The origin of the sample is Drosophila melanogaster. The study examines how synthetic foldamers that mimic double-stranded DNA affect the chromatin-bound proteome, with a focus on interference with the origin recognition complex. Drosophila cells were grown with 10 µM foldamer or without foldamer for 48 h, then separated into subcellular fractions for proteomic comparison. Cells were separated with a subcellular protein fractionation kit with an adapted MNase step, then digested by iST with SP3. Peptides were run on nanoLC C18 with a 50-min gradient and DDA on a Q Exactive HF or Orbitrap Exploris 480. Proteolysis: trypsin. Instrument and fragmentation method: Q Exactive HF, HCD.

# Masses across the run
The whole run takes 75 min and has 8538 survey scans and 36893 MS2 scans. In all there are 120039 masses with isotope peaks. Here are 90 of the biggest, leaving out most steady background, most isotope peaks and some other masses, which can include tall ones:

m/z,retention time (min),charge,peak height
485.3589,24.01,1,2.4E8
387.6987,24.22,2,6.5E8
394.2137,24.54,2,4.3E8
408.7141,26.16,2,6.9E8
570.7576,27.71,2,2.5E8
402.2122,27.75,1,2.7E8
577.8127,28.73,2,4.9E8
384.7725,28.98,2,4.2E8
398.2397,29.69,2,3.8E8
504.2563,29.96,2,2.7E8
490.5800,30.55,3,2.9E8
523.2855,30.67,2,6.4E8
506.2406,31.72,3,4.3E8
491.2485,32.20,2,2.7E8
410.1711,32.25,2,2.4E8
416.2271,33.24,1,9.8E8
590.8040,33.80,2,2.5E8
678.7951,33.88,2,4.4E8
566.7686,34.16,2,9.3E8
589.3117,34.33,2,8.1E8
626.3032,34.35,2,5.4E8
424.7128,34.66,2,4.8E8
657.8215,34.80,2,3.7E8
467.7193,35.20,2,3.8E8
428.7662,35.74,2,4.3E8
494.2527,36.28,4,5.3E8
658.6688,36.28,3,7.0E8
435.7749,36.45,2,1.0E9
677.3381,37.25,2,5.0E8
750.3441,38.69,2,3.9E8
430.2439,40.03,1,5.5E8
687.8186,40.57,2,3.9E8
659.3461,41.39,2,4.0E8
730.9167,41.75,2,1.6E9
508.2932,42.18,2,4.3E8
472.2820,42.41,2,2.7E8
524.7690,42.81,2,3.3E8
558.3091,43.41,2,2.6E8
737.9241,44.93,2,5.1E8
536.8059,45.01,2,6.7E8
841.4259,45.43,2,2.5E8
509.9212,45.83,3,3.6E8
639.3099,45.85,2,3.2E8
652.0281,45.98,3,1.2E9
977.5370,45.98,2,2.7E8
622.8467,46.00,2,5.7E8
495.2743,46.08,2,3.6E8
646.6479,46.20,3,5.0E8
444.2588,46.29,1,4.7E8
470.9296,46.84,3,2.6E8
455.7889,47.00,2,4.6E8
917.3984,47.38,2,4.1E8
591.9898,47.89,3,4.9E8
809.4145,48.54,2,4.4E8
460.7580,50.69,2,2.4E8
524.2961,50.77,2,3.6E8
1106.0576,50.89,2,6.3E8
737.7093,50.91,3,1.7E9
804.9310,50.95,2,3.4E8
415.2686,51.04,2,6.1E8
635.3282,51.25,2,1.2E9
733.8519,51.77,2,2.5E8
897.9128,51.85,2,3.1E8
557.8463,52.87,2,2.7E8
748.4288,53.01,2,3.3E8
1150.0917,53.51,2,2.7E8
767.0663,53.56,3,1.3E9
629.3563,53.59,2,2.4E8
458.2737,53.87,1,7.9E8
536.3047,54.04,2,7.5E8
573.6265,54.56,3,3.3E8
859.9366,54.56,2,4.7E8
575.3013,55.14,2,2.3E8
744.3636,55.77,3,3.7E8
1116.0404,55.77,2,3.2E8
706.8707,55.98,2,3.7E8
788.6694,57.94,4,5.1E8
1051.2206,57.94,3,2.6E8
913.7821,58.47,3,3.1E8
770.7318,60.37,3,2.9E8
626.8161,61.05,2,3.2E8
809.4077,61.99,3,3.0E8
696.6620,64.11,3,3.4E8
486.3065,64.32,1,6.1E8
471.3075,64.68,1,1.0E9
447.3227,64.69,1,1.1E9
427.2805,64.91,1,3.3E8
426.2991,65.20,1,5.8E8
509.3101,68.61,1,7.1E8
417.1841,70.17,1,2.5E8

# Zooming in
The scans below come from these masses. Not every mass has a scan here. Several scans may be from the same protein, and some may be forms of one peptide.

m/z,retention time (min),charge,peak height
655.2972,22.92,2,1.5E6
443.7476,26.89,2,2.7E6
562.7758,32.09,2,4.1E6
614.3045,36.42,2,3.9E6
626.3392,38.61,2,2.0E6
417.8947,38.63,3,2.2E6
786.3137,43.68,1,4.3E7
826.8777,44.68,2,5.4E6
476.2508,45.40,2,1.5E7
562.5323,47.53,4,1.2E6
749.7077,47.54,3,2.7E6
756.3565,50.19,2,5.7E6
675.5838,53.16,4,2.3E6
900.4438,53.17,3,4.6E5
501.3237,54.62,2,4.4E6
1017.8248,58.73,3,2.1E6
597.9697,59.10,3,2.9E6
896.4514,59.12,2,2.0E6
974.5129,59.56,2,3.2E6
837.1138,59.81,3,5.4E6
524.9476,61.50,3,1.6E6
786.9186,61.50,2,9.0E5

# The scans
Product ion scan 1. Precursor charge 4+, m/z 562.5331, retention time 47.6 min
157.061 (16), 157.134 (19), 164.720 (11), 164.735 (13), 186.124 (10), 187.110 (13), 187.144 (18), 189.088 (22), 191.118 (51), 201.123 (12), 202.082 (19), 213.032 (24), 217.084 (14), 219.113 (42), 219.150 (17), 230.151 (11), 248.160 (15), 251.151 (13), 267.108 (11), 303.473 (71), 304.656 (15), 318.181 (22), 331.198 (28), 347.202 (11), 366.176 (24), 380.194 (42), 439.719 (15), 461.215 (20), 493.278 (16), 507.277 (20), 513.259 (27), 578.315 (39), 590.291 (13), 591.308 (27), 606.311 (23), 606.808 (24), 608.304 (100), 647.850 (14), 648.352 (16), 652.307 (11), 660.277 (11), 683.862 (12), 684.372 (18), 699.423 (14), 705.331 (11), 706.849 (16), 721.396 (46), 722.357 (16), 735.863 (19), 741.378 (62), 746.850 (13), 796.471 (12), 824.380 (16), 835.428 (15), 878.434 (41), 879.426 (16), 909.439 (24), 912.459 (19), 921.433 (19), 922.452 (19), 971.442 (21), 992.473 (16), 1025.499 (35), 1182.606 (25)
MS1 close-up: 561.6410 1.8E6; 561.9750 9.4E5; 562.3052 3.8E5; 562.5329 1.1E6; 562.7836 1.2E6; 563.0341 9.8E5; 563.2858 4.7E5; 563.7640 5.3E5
Proposed peptide: LEHLDINSNSVFHYAASTTK
Conf.: 99%
From: phospholipase A2 (CG6718, Q29R25)
Fragment matches: {"internal SV": 187.110, "internal ST": 189.088, "internal NS": 202.082, "y2-H2O": 230.151, "y2": 248.160, "internal HL": 251.151, "internal EH": 267.108, "b5²⁺": 304.656, "y3-H2O": 331.198, "internal HLD": 366.176, "b3": 380.194, "y8²⁺": 439.719, "b4": 493.278, "y5": 507.277, "y9²⁺": 513.259, "y6": 578.315, "b5-H2O": 590.291, "y11²⁺": 606.311, "y11²⁺+i": 606.808, "b5": 608.304, "y13²⁺": 706.849, "b6": 721.396, "y7": 741.378, "b7": 835.428, "y8": 878.434, "b8": 922.452, "y9": 1025.499}

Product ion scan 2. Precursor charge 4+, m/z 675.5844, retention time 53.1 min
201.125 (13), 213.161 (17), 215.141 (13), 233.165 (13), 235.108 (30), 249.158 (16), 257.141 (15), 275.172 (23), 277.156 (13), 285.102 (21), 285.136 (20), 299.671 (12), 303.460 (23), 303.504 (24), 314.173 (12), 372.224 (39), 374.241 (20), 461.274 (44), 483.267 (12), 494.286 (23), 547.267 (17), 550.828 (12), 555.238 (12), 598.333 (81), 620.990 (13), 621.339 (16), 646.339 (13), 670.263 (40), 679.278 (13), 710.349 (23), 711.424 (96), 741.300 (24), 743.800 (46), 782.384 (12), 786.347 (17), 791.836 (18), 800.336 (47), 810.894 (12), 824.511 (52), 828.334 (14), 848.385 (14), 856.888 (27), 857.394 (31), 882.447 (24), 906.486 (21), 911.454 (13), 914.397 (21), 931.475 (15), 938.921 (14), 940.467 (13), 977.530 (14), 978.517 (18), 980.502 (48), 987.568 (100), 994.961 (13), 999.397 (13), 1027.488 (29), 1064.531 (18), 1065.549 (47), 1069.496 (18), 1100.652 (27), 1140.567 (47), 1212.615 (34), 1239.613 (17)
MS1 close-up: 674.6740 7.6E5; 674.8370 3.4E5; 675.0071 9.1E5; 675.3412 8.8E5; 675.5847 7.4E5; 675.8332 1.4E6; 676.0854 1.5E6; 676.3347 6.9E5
Proposed peptide: HM[Oxidation]VGNDASGNKDDEILYILHSVGAK
Conf.: 99%
From: phospholipase A2 (CG6718, Q29R25)
Fragment matches: {"y2-NH3": 201.125, "internal LY-CO": 249.158, "y3": 275.172, "internal LY": 277.156, "b2": 285.102, "y6²⁺": 299.671, "y4": 374.241, "y5": 461.274, "y9²⁺": 494.286, "y10²⁺": 550.828, "b5": 555.238, "y6": 598.333, "b6": 670.263, "b13²⁺": 679.278, "y7": 711.424, "b7": 741.300, "b14²⁺": 743.800, "b15-NH3²⁺": 791.836, "b15²⁺": 800.336, "b8": 828.334, "b16²⁺": 856.888, "b16²⁺+i": 857.394, "y9": 987.568, "b18²⁺": 994.961, "b10": 999.397, "y20-NH3²⁺": 1064.531, "y10": 1100.652}

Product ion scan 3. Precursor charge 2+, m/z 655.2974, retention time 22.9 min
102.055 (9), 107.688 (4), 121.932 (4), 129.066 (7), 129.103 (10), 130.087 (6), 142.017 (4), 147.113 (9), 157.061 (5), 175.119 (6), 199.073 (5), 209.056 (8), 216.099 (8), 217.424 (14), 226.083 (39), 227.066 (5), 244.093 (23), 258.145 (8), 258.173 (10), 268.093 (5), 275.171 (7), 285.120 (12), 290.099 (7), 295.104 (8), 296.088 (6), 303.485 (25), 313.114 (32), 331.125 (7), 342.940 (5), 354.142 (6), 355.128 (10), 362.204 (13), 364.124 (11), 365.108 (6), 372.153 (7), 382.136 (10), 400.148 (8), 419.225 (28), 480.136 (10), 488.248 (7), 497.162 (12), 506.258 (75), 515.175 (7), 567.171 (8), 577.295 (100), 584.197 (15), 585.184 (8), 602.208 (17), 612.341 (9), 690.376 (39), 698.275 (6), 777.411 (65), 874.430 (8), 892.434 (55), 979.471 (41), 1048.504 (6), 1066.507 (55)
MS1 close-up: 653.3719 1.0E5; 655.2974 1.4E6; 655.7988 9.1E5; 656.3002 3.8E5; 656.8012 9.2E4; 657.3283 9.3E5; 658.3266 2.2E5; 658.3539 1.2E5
Proposed peptide: ENSSDSLASGSQK
Conf.: 99%
From: phospholipase A2 (CG6718, Q29R25)
Fragment matches: {"a1": 102.055, "y1-H2O": 129.103, "y1-NH3": 130.087, "y1": 147.113, "a2": 216.099, "b2-H2O": 226.083, "b2-NH3": 227.066, "b2": 244.093, "y2-NH3": 258.145, "y2": 275.171, "internal SSD": 290.099, "b3-H2O": 313.114, "b3": 331.125, "y3": 362.204, "b4-H2O": 400.148, "y4": 419.225, "y5-H2O": 488.248, "y5": 506.258, "b5-H2O": 515.175, "y6": 577.295, "b6-H2O": 602.208, "y7": 690.376, "y8": 777.411, "y9-H2O": 874.430, "y9": 892.434, "y10": 979.471, "y11": 1066.507}

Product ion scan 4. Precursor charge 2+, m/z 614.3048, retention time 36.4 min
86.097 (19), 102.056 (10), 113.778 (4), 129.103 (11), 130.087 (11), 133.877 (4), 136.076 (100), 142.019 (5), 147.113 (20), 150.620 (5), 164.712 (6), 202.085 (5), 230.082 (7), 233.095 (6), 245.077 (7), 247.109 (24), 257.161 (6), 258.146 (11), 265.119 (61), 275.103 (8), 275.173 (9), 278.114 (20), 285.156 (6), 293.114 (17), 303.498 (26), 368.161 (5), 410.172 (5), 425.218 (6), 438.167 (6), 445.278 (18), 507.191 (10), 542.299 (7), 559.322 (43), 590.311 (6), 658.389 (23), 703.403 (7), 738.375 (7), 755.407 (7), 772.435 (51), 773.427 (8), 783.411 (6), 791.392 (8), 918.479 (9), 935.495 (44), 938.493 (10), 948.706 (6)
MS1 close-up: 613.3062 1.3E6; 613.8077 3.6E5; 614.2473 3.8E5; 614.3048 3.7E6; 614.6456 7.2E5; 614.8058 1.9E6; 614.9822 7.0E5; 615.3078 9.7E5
Proposed peptide: EYYNVNGLQK
Conf.: 99%
From: phospholipase A2 (CG6718, Q29R25)
Fragment matches: {"L/I immonium": 86.097, "a1": 102.056, "y1-H2O": 129.103, "y1-NH3": 130.087, "Y immonium": 136.076, "y1": 147.113, "y2-H2O": 257.161, "y2-NH3": 258.146, "a2": 265.119, "b2-H2O": 275.103, "y2": 275.173, "internal YN": 278.114, "internal NGL": 285.156, "b2": 293.114, "b3-H2O": 438.167, "y4": 445.278, "y5-NH3": 542.299, "y5": 559.322, "y6": 658.389, "y7-NH3": 755.407, "y7": 772.435, "y8-NH3": 918.479, "y8": 935.495}

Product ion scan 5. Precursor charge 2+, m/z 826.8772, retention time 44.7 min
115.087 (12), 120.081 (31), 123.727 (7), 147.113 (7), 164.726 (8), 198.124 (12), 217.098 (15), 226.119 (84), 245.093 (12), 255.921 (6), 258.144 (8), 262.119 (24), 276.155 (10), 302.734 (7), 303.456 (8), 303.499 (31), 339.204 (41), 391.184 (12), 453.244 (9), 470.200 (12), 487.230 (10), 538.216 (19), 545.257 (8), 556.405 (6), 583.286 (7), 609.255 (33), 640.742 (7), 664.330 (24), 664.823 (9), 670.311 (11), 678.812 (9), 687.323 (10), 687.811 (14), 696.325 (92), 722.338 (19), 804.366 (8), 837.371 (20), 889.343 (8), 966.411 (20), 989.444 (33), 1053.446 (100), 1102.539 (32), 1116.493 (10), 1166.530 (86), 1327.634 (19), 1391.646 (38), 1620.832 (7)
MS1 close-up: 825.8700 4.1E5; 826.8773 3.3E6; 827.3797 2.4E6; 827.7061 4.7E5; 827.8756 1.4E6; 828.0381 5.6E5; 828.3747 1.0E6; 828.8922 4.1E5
Proposed peptide: FNPQLSEDIAM[Oxidation]DEK
Conf.: 99%
From: phospholipase A2 (CG6718, Q29R25)
Fragment matches: {"F immonium": 120.081, "y1": 147.113, "internal PQ-CO": 198.124, "internal PQ": 226.119, "b2-NH3": 245.093, "y2-H2O": 258.144, "b2": 262.119, "y2": 276.155, "internal PQL": 339.204, "y3": 391.184, "internal NPQL": 453.244, "b4-NH3": 470.200, "b4": 487.230, "y4": 538.216, "y5-CH4SO": 545.257, "b5-NH3": 583.286, "y5": 609.255, "b6-NH3": 670.311, "y12-H2O²⁺": 687.323, "y12-NH3²⁺": 687.811, "y12²⁺": 696.325, "y6": 722.338, "y7": 837.371, "y8": 966.411, "y9-CH4SO": 989.444, "y9": 1053.446, "y10": 1166.530, "y12-CH4SO": 1327.634, "y12": 1391.646}

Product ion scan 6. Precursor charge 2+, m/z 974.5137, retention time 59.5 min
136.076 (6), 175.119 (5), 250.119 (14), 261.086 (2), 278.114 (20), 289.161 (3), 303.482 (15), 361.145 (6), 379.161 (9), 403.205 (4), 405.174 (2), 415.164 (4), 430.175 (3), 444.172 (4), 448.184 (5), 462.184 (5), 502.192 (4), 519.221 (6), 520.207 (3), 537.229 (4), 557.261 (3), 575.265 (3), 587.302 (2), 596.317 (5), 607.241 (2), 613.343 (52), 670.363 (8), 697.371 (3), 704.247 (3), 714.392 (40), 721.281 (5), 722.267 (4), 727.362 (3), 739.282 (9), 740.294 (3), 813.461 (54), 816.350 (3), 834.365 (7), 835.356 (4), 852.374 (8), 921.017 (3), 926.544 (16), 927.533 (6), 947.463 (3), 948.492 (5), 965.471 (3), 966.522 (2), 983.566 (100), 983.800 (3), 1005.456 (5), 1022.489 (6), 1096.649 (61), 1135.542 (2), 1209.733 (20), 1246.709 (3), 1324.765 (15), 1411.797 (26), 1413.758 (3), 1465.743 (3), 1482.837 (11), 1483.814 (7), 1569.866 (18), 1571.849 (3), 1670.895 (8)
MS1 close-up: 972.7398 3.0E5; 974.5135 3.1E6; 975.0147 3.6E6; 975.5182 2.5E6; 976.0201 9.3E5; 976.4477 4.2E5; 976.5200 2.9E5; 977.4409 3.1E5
Proposed peptide: NYTSASDILGIVTPINNR
Conf.: 99%
From: phospholipase A2 (CG6718, Q29R25)
Fragment matches: {"Y immonium": 136.076, "y1": 175.119, "a2": 250.119, "b2-NH3": 261.086, "b2": 278.114, "y2": 289.161, "b3-H2O": 361.145, "b3": 379.161, "y3": 403.205, "b4-H2O": 448.184, "b5-H2O": 519.221, "b5-NH3": 520.207, "b5": 537.229, "y5-NH3": 596.317, "b6-NH3": 607.241, "y5": 613.343, "y6-NH3": 697.371, "y6": 714.392, "b7-H2O": 721.281, "b7-NH3": 722.267, "b7": 739.282, "y7": 813.461, "b8-H2O": 834.365, "b8-NH3": 835.356, "b8": 852.374, "y8": 926.544, "b9-H2O": 947.463, "b9": 965.471, "y9-NH3": 966.522, "y9": 983.566, "b10-NH3": 1005.456, "b10": 1022.489, "y10": 1096.649, "y11": 1209.733, "y12": 1324.765, "y13": 1411.797, "y14": 1482.837, "y15": 1569.866, "y16": 1670.895}

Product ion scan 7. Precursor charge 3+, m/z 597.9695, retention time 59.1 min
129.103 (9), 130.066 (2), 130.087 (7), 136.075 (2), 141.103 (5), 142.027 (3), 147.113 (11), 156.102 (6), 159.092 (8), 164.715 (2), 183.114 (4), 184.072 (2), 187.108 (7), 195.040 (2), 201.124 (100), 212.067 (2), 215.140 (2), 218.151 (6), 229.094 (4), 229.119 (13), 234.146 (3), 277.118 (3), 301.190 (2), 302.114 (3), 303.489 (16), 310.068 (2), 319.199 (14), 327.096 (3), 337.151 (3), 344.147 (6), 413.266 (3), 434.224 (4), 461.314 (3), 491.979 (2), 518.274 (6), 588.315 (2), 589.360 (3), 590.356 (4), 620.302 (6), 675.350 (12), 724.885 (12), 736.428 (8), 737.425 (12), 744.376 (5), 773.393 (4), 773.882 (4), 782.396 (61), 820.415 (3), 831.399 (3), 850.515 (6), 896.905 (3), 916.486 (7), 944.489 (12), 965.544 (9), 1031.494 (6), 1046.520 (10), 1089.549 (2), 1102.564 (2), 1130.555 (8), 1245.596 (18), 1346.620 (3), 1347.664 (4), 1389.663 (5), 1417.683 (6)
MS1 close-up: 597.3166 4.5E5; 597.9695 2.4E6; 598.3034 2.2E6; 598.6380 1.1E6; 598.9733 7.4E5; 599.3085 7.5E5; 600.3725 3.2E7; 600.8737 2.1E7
Proposed peptide: DIDVFRPESIWDTAK
Conf.: 99%
From: phospholipase A2 (CG6718, Q29R25)
Fragment matches: {"y1-H2O": 129.103, "y1-NH3": 130.087, "y1": 147.113, "W immonium": 159.092, "a2": 201.124, "y2": 218.151, "b2": 229.119, "y3-H2O": 301.190, "internal WD": 302.114, "y3": 319.199, "b3": 344.147, "y4": 434.224, "internal DVFR": 518.274, "y5": 620.302, "y11²⁺": 675.350, "y12²⁺": 724.885, "y13-H2O²⁺": 773.393, "y13-NH3²⁺": 773.882, "y13²⁺": 782.396, "y7": 820.415, "y9": 1046.520}

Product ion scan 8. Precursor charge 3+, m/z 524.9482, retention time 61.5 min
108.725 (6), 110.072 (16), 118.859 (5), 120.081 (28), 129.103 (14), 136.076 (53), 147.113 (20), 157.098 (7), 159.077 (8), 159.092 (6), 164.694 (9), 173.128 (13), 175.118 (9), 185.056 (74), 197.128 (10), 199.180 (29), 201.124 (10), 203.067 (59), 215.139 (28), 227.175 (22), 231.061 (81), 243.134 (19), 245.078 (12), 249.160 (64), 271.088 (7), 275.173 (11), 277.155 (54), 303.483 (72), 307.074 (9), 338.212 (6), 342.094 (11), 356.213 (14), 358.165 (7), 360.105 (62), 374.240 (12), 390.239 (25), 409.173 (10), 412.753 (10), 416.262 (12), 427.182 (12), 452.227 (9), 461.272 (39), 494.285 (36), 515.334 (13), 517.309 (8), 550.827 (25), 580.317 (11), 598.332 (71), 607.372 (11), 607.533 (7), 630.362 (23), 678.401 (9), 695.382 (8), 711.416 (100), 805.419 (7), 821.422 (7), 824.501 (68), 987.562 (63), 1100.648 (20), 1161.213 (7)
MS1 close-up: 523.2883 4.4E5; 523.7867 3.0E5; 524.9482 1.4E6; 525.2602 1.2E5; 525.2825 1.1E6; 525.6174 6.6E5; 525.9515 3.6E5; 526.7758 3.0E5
Relative to scan 2, the neutral mass is about 1126.49 Da lighter. The peaks in common include scan 2's y4, y5, y6, y7, y9, y9²⁺, y10 and y10²⁺.
Proposed peptide: DDEILYILHSVGAK
Conf.: 99%
From: phospholipase A2 (CG6718, Q29R25)
Fragment matches: {"H immonium": 110.072, "y1-H2O": 129.103, "Y immonium": 136.076, "y1": 147.113, "internal VG": 157.098, "internal IL-CO": 199.180, "y2-NH3": 201.124, "a2": 203.067, "internal EI-CO": 215.139, "internal IL": 227.175, "b2": 231.061, "internal EI": 243.134, "internal DE": 245.078, "internal LY-CO": 249.160, "y3": 275.173, "internal LY": 277.155, "b3-H2O": 342.094, "y7²⁺": 356.213, "b3": 360.105, "y4": 374.240, "internal ILY": 390.239, "y8²⁺": 412.753, "y5": 461.272, "y9²⁺": 494.285, "y10²⁺": 550.827, "y6-H2O": 580.317, "y6": 598.332, "y11²⁺": 607.372, "y7": 711.416, "y8": 824.501, "y9": 987.562, "y10": 1100.648}

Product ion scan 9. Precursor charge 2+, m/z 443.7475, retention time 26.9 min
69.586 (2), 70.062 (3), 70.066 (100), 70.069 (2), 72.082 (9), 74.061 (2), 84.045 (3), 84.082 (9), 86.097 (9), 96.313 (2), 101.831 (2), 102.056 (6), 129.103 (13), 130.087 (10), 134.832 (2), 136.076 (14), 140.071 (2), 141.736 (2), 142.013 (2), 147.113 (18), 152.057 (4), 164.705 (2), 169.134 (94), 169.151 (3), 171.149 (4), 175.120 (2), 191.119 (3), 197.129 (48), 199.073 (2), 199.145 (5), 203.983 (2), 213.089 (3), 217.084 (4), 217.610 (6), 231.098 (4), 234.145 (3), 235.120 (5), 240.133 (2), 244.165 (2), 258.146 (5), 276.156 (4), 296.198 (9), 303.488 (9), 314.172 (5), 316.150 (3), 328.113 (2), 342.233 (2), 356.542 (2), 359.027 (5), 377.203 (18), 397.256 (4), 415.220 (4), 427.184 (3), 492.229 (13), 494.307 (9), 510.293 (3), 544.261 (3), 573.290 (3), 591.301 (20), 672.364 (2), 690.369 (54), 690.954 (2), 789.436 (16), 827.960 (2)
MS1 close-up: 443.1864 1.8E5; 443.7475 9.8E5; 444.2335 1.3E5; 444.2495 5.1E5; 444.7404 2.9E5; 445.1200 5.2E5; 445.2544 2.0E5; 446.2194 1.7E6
Proposed peptide: PVVVDTEK
Conf.: 99%
From: phospholipase A2 (CG6718, Q29R25)
Fragment matches: {"P immonium": 70.066, "V immonium": 72.082, "T immonium": 74.061, "E-H2O immonium": 84.045, "K-NH3 immonium": 84.082, "E immonium": 102.056, "y1-H2O": 129.103, "y1-NH3": 130.087, "y1": 147.113, "a2": 169.134, "internal VV-CO": 171.149, "b2": 197.129, "internal DT-H2O": 199.073, "internal VV": 199.145, "internal TE-H2O": 213.089, "internal DT": 217.084, "internal TE": 231.098, "y2-H2O": 258.146, "y2": 276.156, "b3": 296.198, "internal VVD": 314.172, "internal VDT": 316.150, "y3": 377.203, "internal VVDT": 415.220, "y4": 492.229, "b5": 510.293, "y5-H2O": 573.290, "y5": 591.301, "y6-H2O": 672.364, "y6": 690.369, "y7": 789.436}

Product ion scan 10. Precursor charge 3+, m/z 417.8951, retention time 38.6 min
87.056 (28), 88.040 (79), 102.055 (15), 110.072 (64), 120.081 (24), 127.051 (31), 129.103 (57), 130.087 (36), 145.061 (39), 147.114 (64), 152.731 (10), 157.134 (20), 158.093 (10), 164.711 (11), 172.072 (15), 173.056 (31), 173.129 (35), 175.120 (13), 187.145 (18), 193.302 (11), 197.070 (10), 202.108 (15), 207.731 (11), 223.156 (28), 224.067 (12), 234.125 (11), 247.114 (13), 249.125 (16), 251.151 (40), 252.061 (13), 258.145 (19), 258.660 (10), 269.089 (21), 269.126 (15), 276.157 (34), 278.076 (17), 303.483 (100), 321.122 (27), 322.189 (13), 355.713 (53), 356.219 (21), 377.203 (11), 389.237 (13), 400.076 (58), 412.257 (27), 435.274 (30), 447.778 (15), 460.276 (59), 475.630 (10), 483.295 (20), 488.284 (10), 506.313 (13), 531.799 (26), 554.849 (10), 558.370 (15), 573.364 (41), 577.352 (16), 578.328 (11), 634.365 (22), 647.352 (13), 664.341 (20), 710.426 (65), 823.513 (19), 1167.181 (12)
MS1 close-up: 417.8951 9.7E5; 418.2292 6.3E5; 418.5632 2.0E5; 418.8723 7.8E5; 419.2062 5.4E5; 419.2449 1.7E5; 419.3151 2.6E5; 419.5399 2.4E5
Proposed peptide: DGNAALHIAIEK
Conf.: 99%
From: phospholipase A2 (CG6718, Q29R25)
Fragment matches: {"N immonium": 87.056, "a1": 88.040, "E immonium": 102.055, "H immonium": 110.072, "y1-H2O": 129.103, "y1-NH3": 130.087, "a2": 145.061, "y1": 147.114, "internal GN": 172.072, "b2": 173.056, "internal LH-CO": 223.156, "internal LH": 251.151, "y2-H2O": 258.145, "b3-H2O": 269.089, "y2": 276.157, "internal ALH": 322.189, "y6²⁺": 355.713, "y3": 389.237, "y7²⁺": 412.257, "internal ALHI": 435.274, "y8²⁺": 447.778, "y4": 460.276, "y9²⁺": 483.295, "y10-NH3²⁺": 531.799, "y5": 573.364, "y6": 710.426, "y7": 823.513}

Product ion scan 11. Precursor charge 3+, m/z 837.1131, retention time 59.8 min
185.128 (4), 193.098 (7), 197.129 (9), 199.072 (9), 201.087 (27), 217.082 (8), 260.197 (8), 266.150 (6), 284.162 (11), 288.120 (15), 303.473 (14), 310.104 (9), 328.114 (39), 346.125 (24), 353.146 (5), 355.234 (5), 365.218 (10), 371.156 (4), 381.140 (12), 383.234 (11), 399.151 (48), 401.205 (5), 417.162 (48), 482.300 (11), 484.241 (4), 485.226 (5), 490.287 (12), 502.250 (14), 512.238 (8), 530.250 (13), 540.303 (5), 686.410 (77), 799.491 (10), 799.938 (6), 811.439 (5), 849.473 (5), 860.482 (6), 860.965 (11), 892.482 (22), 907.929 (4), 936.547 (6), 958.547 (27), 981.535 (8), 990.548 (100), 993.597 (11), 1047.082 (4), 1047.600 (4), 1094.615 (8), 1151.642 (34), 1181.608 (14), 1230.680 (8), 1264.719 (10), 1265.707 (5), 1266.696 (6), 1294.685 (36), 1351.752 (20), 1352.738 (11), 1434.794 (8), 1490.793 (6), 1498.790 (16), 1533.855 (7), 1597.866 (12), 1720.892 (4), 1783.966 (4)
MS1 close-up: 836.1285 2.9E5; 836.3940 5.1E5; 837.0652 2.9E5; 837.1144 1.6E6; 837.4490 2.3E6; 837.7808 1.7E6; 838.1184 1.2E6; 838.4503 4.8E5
Proposed peptide: ESEAIPVSVVM[Oxidation]SLGTGHIPVTELK
Conf.: 99%
From: phospholipase A2 (CG6718, Q29R25)
Fragment matches: {"internal AI": 185.128, "internal PV": 197.129, "b2-H2O": 199.072, "internal EA": 201.087, "b2": 217.082, "y2": 260.197, "internal PVS-H2O": 266.150, "internal PVS": 284.162, "internal SEA": 288.120, "b3-H2O": 328.114, "b3": 346.125, "b4-H2O": 399.151, "internal SEAI": 401.205, "b4": 417.162, "internal PVSVV": 482.300, "y4": 490.287, "a5": 502.250, "b5-H2O": 512.238, "b5": 530.250, "internal PVTEL": 540.303, "y6": 686.410, "y7": 799.491, "y17-CH4SO²⁺": 860.482, "y17²⁺": 892.482, "y8": 936.547, "y19-CH4SO²⁺": 958.547, "y19-H2O²⁺": 981.535, "y19²⁺": 990.548, "y20²⁺": 1047.082, "y10": 1094.615, "y11": 1151.642, "b12-CH4SO": 1181.608, "y12": 1264.719, "b13-CH4SO": 1294.685, "y13": 1351.752, "y14-CH4SO": 1434.794, "y14": 1498.790, "y15-CH4SO": 1533.855, "y15": 1597.866, "y17": 1783.966}

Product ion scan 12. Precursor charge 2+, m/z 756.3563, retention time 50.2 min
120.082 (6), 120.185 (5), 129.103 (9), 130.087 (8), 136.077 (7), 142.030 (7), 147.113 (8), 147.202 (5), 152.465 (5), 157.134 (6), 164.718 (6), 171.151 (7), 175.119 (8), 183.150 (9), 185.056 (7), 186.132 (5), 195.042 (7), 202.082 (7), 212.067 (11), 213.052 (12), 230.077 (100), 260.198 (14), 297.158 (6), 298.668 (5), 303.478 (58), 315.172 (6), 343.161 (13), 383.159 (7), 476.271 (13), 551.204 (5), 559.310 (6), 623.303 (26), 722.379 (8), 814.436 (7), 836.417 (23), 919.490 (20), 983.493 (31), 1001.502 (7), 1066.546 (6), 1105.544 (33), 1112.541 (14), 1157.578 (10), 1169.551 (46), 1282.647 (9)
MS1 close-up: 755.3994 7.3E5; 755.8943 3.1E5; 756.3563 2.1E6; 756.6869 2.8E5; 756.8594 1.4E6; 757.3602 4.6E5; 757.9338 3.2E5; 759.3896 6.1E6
Proposed peptide: DNLGEFNVM[Oxidation]TDIK
Conf.: 99%
From: phospholipase A2 (CG6718, Q29R25)
Fragment matches: {"F immonium": 120.082, "y1-H2O": 129.103, "y1-NH3": 130.087, "y1": 147.113, "a2": 202.082, "b2-H2O": 212.067, "b2-NH3": 213.052, "b2": 230.077, "y2": 260.198, "a3": 315.172, "b3": 343.161, "b4-NH3": 383.159, "y4": 476.271, "y5-CH4SO": 559.310, "y5": 623.303, "y6": 722.379, "y7": 836.417, "y8-CH4SO": 919.490, "y8": 983.493, "y9": 1112.541, "y10": 1169.551, "y11": 1282.647}

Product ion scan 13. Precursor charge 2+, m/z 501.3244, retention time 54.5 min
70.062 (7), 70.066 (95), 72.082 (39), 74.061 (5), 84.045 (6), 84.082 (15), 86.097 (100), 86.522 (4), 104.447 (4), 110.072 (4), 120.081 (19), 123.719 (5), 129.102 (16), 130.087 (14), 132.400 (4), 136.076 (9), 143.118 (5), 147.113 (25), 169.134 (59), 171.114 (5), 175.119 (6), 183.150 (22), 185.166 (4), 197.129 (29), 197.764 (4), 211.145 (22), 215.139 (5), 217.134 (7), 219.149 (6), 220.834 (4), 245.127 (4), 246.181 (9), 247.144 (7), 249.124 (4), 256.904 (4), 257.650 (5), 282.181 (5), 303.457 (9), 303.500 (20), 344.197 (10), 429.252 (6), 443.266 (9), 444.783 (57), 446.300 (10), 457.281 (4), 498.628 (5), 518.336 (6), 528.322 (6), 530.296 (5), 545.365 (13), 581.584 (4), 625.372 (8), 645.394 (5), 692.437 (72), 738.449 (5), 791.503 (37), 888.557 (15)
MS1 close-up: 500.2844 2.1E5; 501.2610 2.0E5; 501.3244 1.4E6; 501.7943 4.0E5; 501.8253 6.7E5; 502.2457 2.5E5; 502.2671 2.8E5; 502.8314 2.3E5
Proposed peptide: LPVFVSIVK
Conf.: 99%
From: phospholipase A2 (CG6718, Q29R25)
Fragment matches: {"P immonium": 70.066, "V immonium": 72.082, "K-NH3 immonium": 84.082, "L/I immonium": 86.097, "F immonium": 120.081, "y1-H2O": 129.102, "y1-NH3": 130.087, "y1": 147.113, "internal PV-CO": 169.134, "a2": 183.150, "internal PV": 197.129, "b2": 211.145, "y4-NH3²⁺": 215.139, "internal VF-CO": 219.149, "y2": 246.181, "internal VF": 247.144, "internal PVF": 344.197, "internal PVFV": 443.266, "y8²⁺": 444.783, "y4": 446.300, "b4": 457.281, "internal PVFVS": 530.296, "y5": 545.365, "b6-H2O": 625.372, "y6": 692.437, "b7-H2O": 738.449, "y7": 791.503, "y8": 888.557}

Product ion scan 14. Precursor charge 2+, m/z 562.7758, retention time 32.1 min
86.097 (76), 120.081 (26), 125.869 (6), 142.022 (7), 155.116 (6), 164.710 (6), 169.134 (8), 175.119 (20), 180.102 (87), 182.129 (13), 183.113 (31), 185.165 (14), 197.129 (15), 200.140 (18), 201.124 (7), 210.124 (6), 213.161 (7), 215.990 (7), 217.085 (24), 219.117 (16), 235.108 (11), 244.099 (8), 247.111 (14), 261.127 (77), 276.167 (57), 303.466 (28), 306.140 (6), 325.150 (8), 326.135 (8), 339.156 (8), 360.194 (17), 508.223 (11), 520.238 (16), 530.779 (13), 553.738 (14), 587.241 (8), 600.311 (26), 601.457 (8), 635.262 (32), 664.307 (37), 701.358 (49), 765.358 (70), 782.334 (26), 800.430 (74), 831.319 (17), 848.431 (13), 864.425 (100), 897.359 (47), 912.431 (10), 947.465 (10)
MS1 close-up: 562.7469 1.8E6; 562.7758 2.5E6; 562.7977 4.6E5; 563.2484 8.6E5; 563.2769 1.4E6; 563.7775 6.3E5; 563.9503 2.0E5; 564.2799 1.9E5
Proposed peptide: IM[Oxidation]VTGVM[Oxidation]ADR
Conf.: 99%
From: phospholipase A2 (CG6718, Q29R25)
Fragment matches: {"L/I immonium": 86.097, "y1": 175.119, "b2-CH4SO": 197.129, "b2": 261.127, "b3": 360.194, "y4": 508.223, "parent-CH4SO²⁺": 530.779, "y6-CH4SO": 600.311, "y6": 664.307, "y7-CH4SO": 701.358, "y7": 765.358, "y8-CH4SO": 800.430, "y8": 864.425, "y9-CH4SO": 947.465}
Looks chimeric with: QVDFDEDTR (2+, m/z 562.75): y2 276.167, y4 520.238, y5 635.262, y6 782.334, y7 897.359

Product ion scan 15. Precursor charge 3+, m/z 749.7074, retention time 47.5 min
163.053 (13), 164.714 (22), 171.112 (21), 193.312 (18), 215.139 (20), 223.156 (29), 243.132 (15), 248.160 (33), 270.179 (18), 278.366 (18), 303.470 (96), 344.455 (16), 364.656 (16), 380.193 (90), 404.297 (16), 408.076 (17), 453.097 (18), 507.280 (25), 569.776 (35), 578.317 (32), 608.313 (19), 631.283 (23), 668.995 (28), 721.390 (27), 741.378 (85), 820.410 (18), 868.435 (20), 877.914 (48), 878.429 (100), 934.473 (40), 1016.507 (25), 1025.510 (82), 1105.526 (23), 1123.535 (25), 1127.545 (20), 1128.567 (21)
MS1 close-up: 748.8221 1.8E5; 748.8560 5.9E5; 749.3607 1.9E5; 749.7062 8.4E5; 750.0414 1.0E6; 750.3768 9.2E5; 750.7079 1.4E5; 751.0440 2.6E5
The same neutral mass as scan 1, at another charge and at about the same time. Recurring here: scan 1's b5, b6, y2, y5, y6, y7, y8 and y9.
Proposed peptide: LEHLDINSNSVFHYAASTTK
Conf.: 99%
From: phospholipase A2 (CG6718, Q29R25)
Fragment matches: {"a2": 215.139, "b2": 243.132, "y2": 248.160, "b3": 380.193, "y5": 507.280, "y6": 578.317, "b5": 608.313, "y18³⁺": 668.995, "b6": 721.390, "y7": 741.378, "y15²⁺": 820.410, "y16²⁺": 877.914, "y8": 878.429, "y17²⁺": 934.473, "y9": 1025.510, "b10-H2O": 1105.526, "b10": 1123.535}

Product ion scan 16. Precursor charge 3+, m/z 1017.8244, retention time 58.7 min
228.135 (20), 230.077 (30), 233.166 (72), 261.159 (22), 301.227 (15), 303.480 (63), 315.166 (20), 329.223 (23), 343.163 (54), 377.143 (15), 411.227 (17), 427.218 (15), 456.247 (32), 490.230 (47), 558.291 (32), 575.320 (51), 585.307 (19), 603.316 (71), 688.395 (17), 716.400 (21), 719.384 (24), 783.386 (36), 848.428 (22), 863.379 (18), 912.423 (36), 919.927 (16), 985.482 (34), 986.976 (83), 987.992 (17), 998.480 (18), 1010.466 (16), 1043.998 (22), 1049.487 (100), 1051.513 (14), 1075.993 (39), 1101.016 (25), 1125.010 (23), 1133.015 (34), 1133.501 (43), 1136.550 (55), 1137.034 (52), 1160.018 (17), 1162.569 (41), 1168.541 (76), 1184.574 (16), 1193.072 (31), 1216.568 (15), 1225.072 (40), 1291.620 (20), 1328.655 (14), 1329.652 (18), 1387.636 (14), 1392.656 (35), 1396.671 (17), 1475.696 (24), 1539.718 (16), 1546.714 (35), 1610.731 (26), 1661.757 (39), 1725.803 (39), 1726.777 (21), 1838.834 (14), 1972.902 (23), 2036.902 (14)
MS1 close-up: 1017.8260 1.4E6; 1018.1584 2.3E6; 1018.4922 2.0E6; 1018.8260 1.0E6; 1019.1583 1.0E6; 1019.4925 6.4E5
Proposed peptide: FLDGGLIANNPTLDAM[Oxidation]TEIHEYNM[Oxidation]ALR
Conf.: 99%
From: phospholipase A2 (CG6718, Q29R25)
Fragment matches: {"internal GGL": 228.135, "internal DGG": 230.077, "a2": 233.166, "b2": 261.159, "internal LDGG": 343.163, "internal PTLD": 427.218, "b5": 490.230, "a6": 575.320, "b6-H2O": 585.307, "b6": 603.316, "b7": 716.400, "y6-CH4SO": 719.384, "y6": 783.386, "y7-CH4SO": 848.428, "y14²⁺": 863.379, "y7": 912.423, "y15²⁺": 919.927, "y8-CH4SO": 985.482, "b10-NH3": 998.480, "y17-NH3²⁺": 1010.466, "y18-CH4SO²⁺": 1043.998, "y8": 1049.487, "y18²⁺": 1075.993, "y19-CH4SO²⁺": 1101.016, "y19²⁺": 1133.015, "y20-NH3²⁺": 1160.018, "y9": 1162.569, "y20²⁺": 1168.541, "y21-CH4SO²⁺": 1193.072, "b22²⁺": 1216.568, "y21²⁺": 1225.072, "y10": 1291.620, "y11-CH4SO": 1328.655, "y24-H2O²⁺": 1329.652, "y25-NH3²⁺": 1387.636, "y11": 1392.656, "y12-CH4SO": 1475.696, "y12": 1539.718, "y13": 1610.731, "y14-CH4SO": 1661.757, "y15": 1838.834, "y17": 2036.902}

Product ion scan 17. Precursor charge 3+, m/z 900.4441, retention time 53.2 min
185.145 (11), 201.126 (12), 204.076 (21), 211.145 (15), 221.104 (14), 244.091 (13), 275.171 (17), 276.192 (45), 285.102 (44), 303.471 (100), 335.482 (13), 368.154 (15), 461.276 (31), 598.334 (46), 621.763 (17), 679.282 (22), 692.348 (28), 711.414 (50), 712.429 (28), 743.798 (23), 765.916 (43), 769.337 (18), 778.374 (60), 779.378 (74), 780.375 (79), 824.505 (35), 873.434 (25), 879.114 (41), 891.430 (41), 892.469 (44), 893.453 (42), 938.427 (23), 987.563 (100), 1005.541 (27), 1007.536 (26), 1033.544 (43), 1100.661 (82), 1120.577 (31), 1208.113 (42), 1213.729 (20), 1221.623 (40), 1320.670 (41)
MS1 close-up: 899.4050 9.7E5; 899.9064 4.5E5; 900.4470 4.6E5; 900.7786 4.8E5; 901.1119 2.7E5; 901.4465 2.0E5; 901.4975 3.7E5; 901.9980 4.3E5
The same neutral mass as scan 2, at another charge and at about the same time. Shared peaks include that scan's b13²⁺, b14²⁺, y3, y5, y6, y7, y9 and y10.
Proposed peptide: HM[Oxidation]VGNDASGNKDDEILYILHSVGAK
Conf.: 90%
From: phospholipase A2 (CG6718, Q29R25)
Fragment matches: {"y2-NH3": 201.126, "b2-CH4SO": 221.104, "y3": 275.171, "b2": 285.102, "y5": 461.276, "y6": 598.334, "b12²⁺": 621.763, "b13²⁺": 679.282, "y7": 711.414, "b14²⁺": 743.798, "y8": 824.505, "parent-CH4SO³⁺": 879.114, "b17²⁺": 938.427, "y9": 987.563, "y10": 1100.661, "y23²⁺": 1208.113, "y11": 1213.729}

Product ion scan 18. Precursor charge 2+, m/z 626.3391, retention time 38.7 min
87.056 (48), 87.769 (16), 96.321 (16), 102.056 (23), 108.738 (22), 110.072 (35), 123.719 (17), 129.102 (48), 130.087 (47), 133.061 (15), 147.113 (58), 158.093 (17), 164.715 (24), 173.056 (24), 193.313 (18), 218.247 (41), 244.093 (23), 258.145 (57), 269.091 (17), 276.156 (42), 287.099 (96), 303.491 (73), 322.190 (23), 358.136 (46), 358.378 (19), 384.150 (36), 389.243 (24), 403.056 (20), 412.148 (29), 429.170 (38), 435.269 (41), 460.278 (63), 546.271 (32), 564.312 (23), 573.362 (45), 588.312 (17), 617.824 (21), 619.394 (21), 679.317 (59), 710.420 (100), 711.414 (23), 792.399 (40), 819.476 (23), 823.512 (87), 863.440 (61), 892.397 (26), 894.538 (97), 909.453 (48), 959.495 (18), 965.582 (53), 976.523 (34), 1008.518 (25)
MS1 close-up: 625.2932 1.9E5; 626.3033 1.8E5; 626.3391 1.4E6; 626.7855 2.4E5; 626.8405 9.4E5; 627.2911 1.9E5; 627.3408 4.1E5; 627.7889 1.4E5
Same neutral mass as scan 10, in a different charge state and at about the same time. Shared peaks include that scan's b2, y1, y2, y3, y4, y5, y6 and y7.
Proposed peptide: DGNAALHIAIEK
Conf.: 99%
From: phospholipase A2 (CG6718, Q29R25)
Fragment matches: {"N immonium": 87.056, "E immonium": 102.056, "H immonium": 110.072, "y1-H2O": 129.102, "y1-NH3": 130.087, "y1": 147.113, "b2": 173.056, "y2-H2O": 258.145, "b3-H2O": 269.091, "y2": 276.156, "b3": 287.099, "internal ALH": 322.190, "b4": 358.136, "y3": 389.243, "b5-NH3": 412.148, "b5": 429.170, "internal ALHI": 435.269, "y4": 460.278, "y5": 573.362, "parent-NH3²⁺": 617.824, "b7": 679.317, "y6": 710.420, "b8": 792.399, "y7": 823.512, "b9": 863.440, "y8": 894.538, "b10-NH3": 959.495, "y9": 965.582, "b10": 976.523}

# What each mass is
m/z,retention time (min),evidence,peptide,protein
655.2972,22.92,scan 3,ENSSDSLASGSQK,phospholipase A2 (Q29R25)
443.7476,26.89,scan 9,PVVVDTEK,phospholipase A2 (Q29R25)
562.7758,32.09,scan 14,IM[Oxidation]VTGVM[Oxidation]ADR,phospholipase A2 (Q29R25)
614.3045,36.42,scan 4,EYYNVNGLQK,phospholipase A2 (Q29R25)
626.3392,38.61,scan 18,DGNAALHIAIEK,phospholipase A2 (Q29R25)
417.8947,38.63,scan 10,DGNAALHIAIEK,phospholipase A2 (Q29R25)
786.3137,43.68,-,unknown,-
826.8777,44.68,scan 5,FNPQLSEDIAM[Oxidation]DEK,phospholipase A2 (Q29R25)
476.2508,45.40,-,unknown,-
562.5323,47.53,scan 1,LEHLDINSNSVFHYAASTTK,phospholipase A2 (Q29R25)
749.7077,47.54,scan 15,LEHLDINSNSVFHYAASTTK,phospholipase A2 (Q29R25)
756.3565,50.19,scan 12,DNLGEFNVM[Oxidation]TDIK,phospholipase A2 (Q29R25)
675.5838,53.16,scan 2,HM[Oxidation]VGNDASGNKDDEILYILHSVGAK,phospholipase A2 (Q29R25)
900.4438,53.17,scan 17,HM[Oxidation]VGNDASGNKDDEILYILHSVGAK,phospholipase A2 (Q29R25)
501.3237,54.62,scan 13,LPVFVSIVK,phospholipase A2 (Q29R25)
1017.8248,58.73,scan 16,FLDGGLIANNPTLDAM[Oxidation]TEIHEYNM[Oxidation]ALR,phospholipase A2 (Q29R25)
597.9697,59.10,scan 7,DIDVFRPESIWDTAK,phospholipase A2 (Q29R25)
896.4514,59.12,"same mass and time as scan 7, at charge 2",DIDVFRPESIWDTAK,phospholipase A2 (Q29R25)
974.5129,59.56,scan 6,NYTSASDILGIVTPINNR,phospholipase A2 (Q29R25)
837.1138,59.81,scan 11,ESEAIPVSVVM[Oxidation]SLGTGHIPVTELK,phospholipase A2 (Q29R25)
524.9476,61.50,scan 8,DDEILYILHSVGAK,phospholipase A2 (Q29R25)
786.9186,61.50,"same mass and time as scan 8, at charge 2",DDEILYILHSVGAK,phospholipase A2 (Q29R25)

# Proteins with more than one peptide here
- Scans 1, 2, 3, 4, 5, 6, 7, 8, 9, 10, 11, 12, 13, 14, 15, 16, 17 and 18: 15 peptides of phospholipase A2 (CG6718, Q29R25). These scans cover residues 103-121, 189-208, 355-366, 394-418, 487-494, 521-533, 649-661, 665-674, 684-701, 733-759, 764-802 and 843-856 of its 887 residues.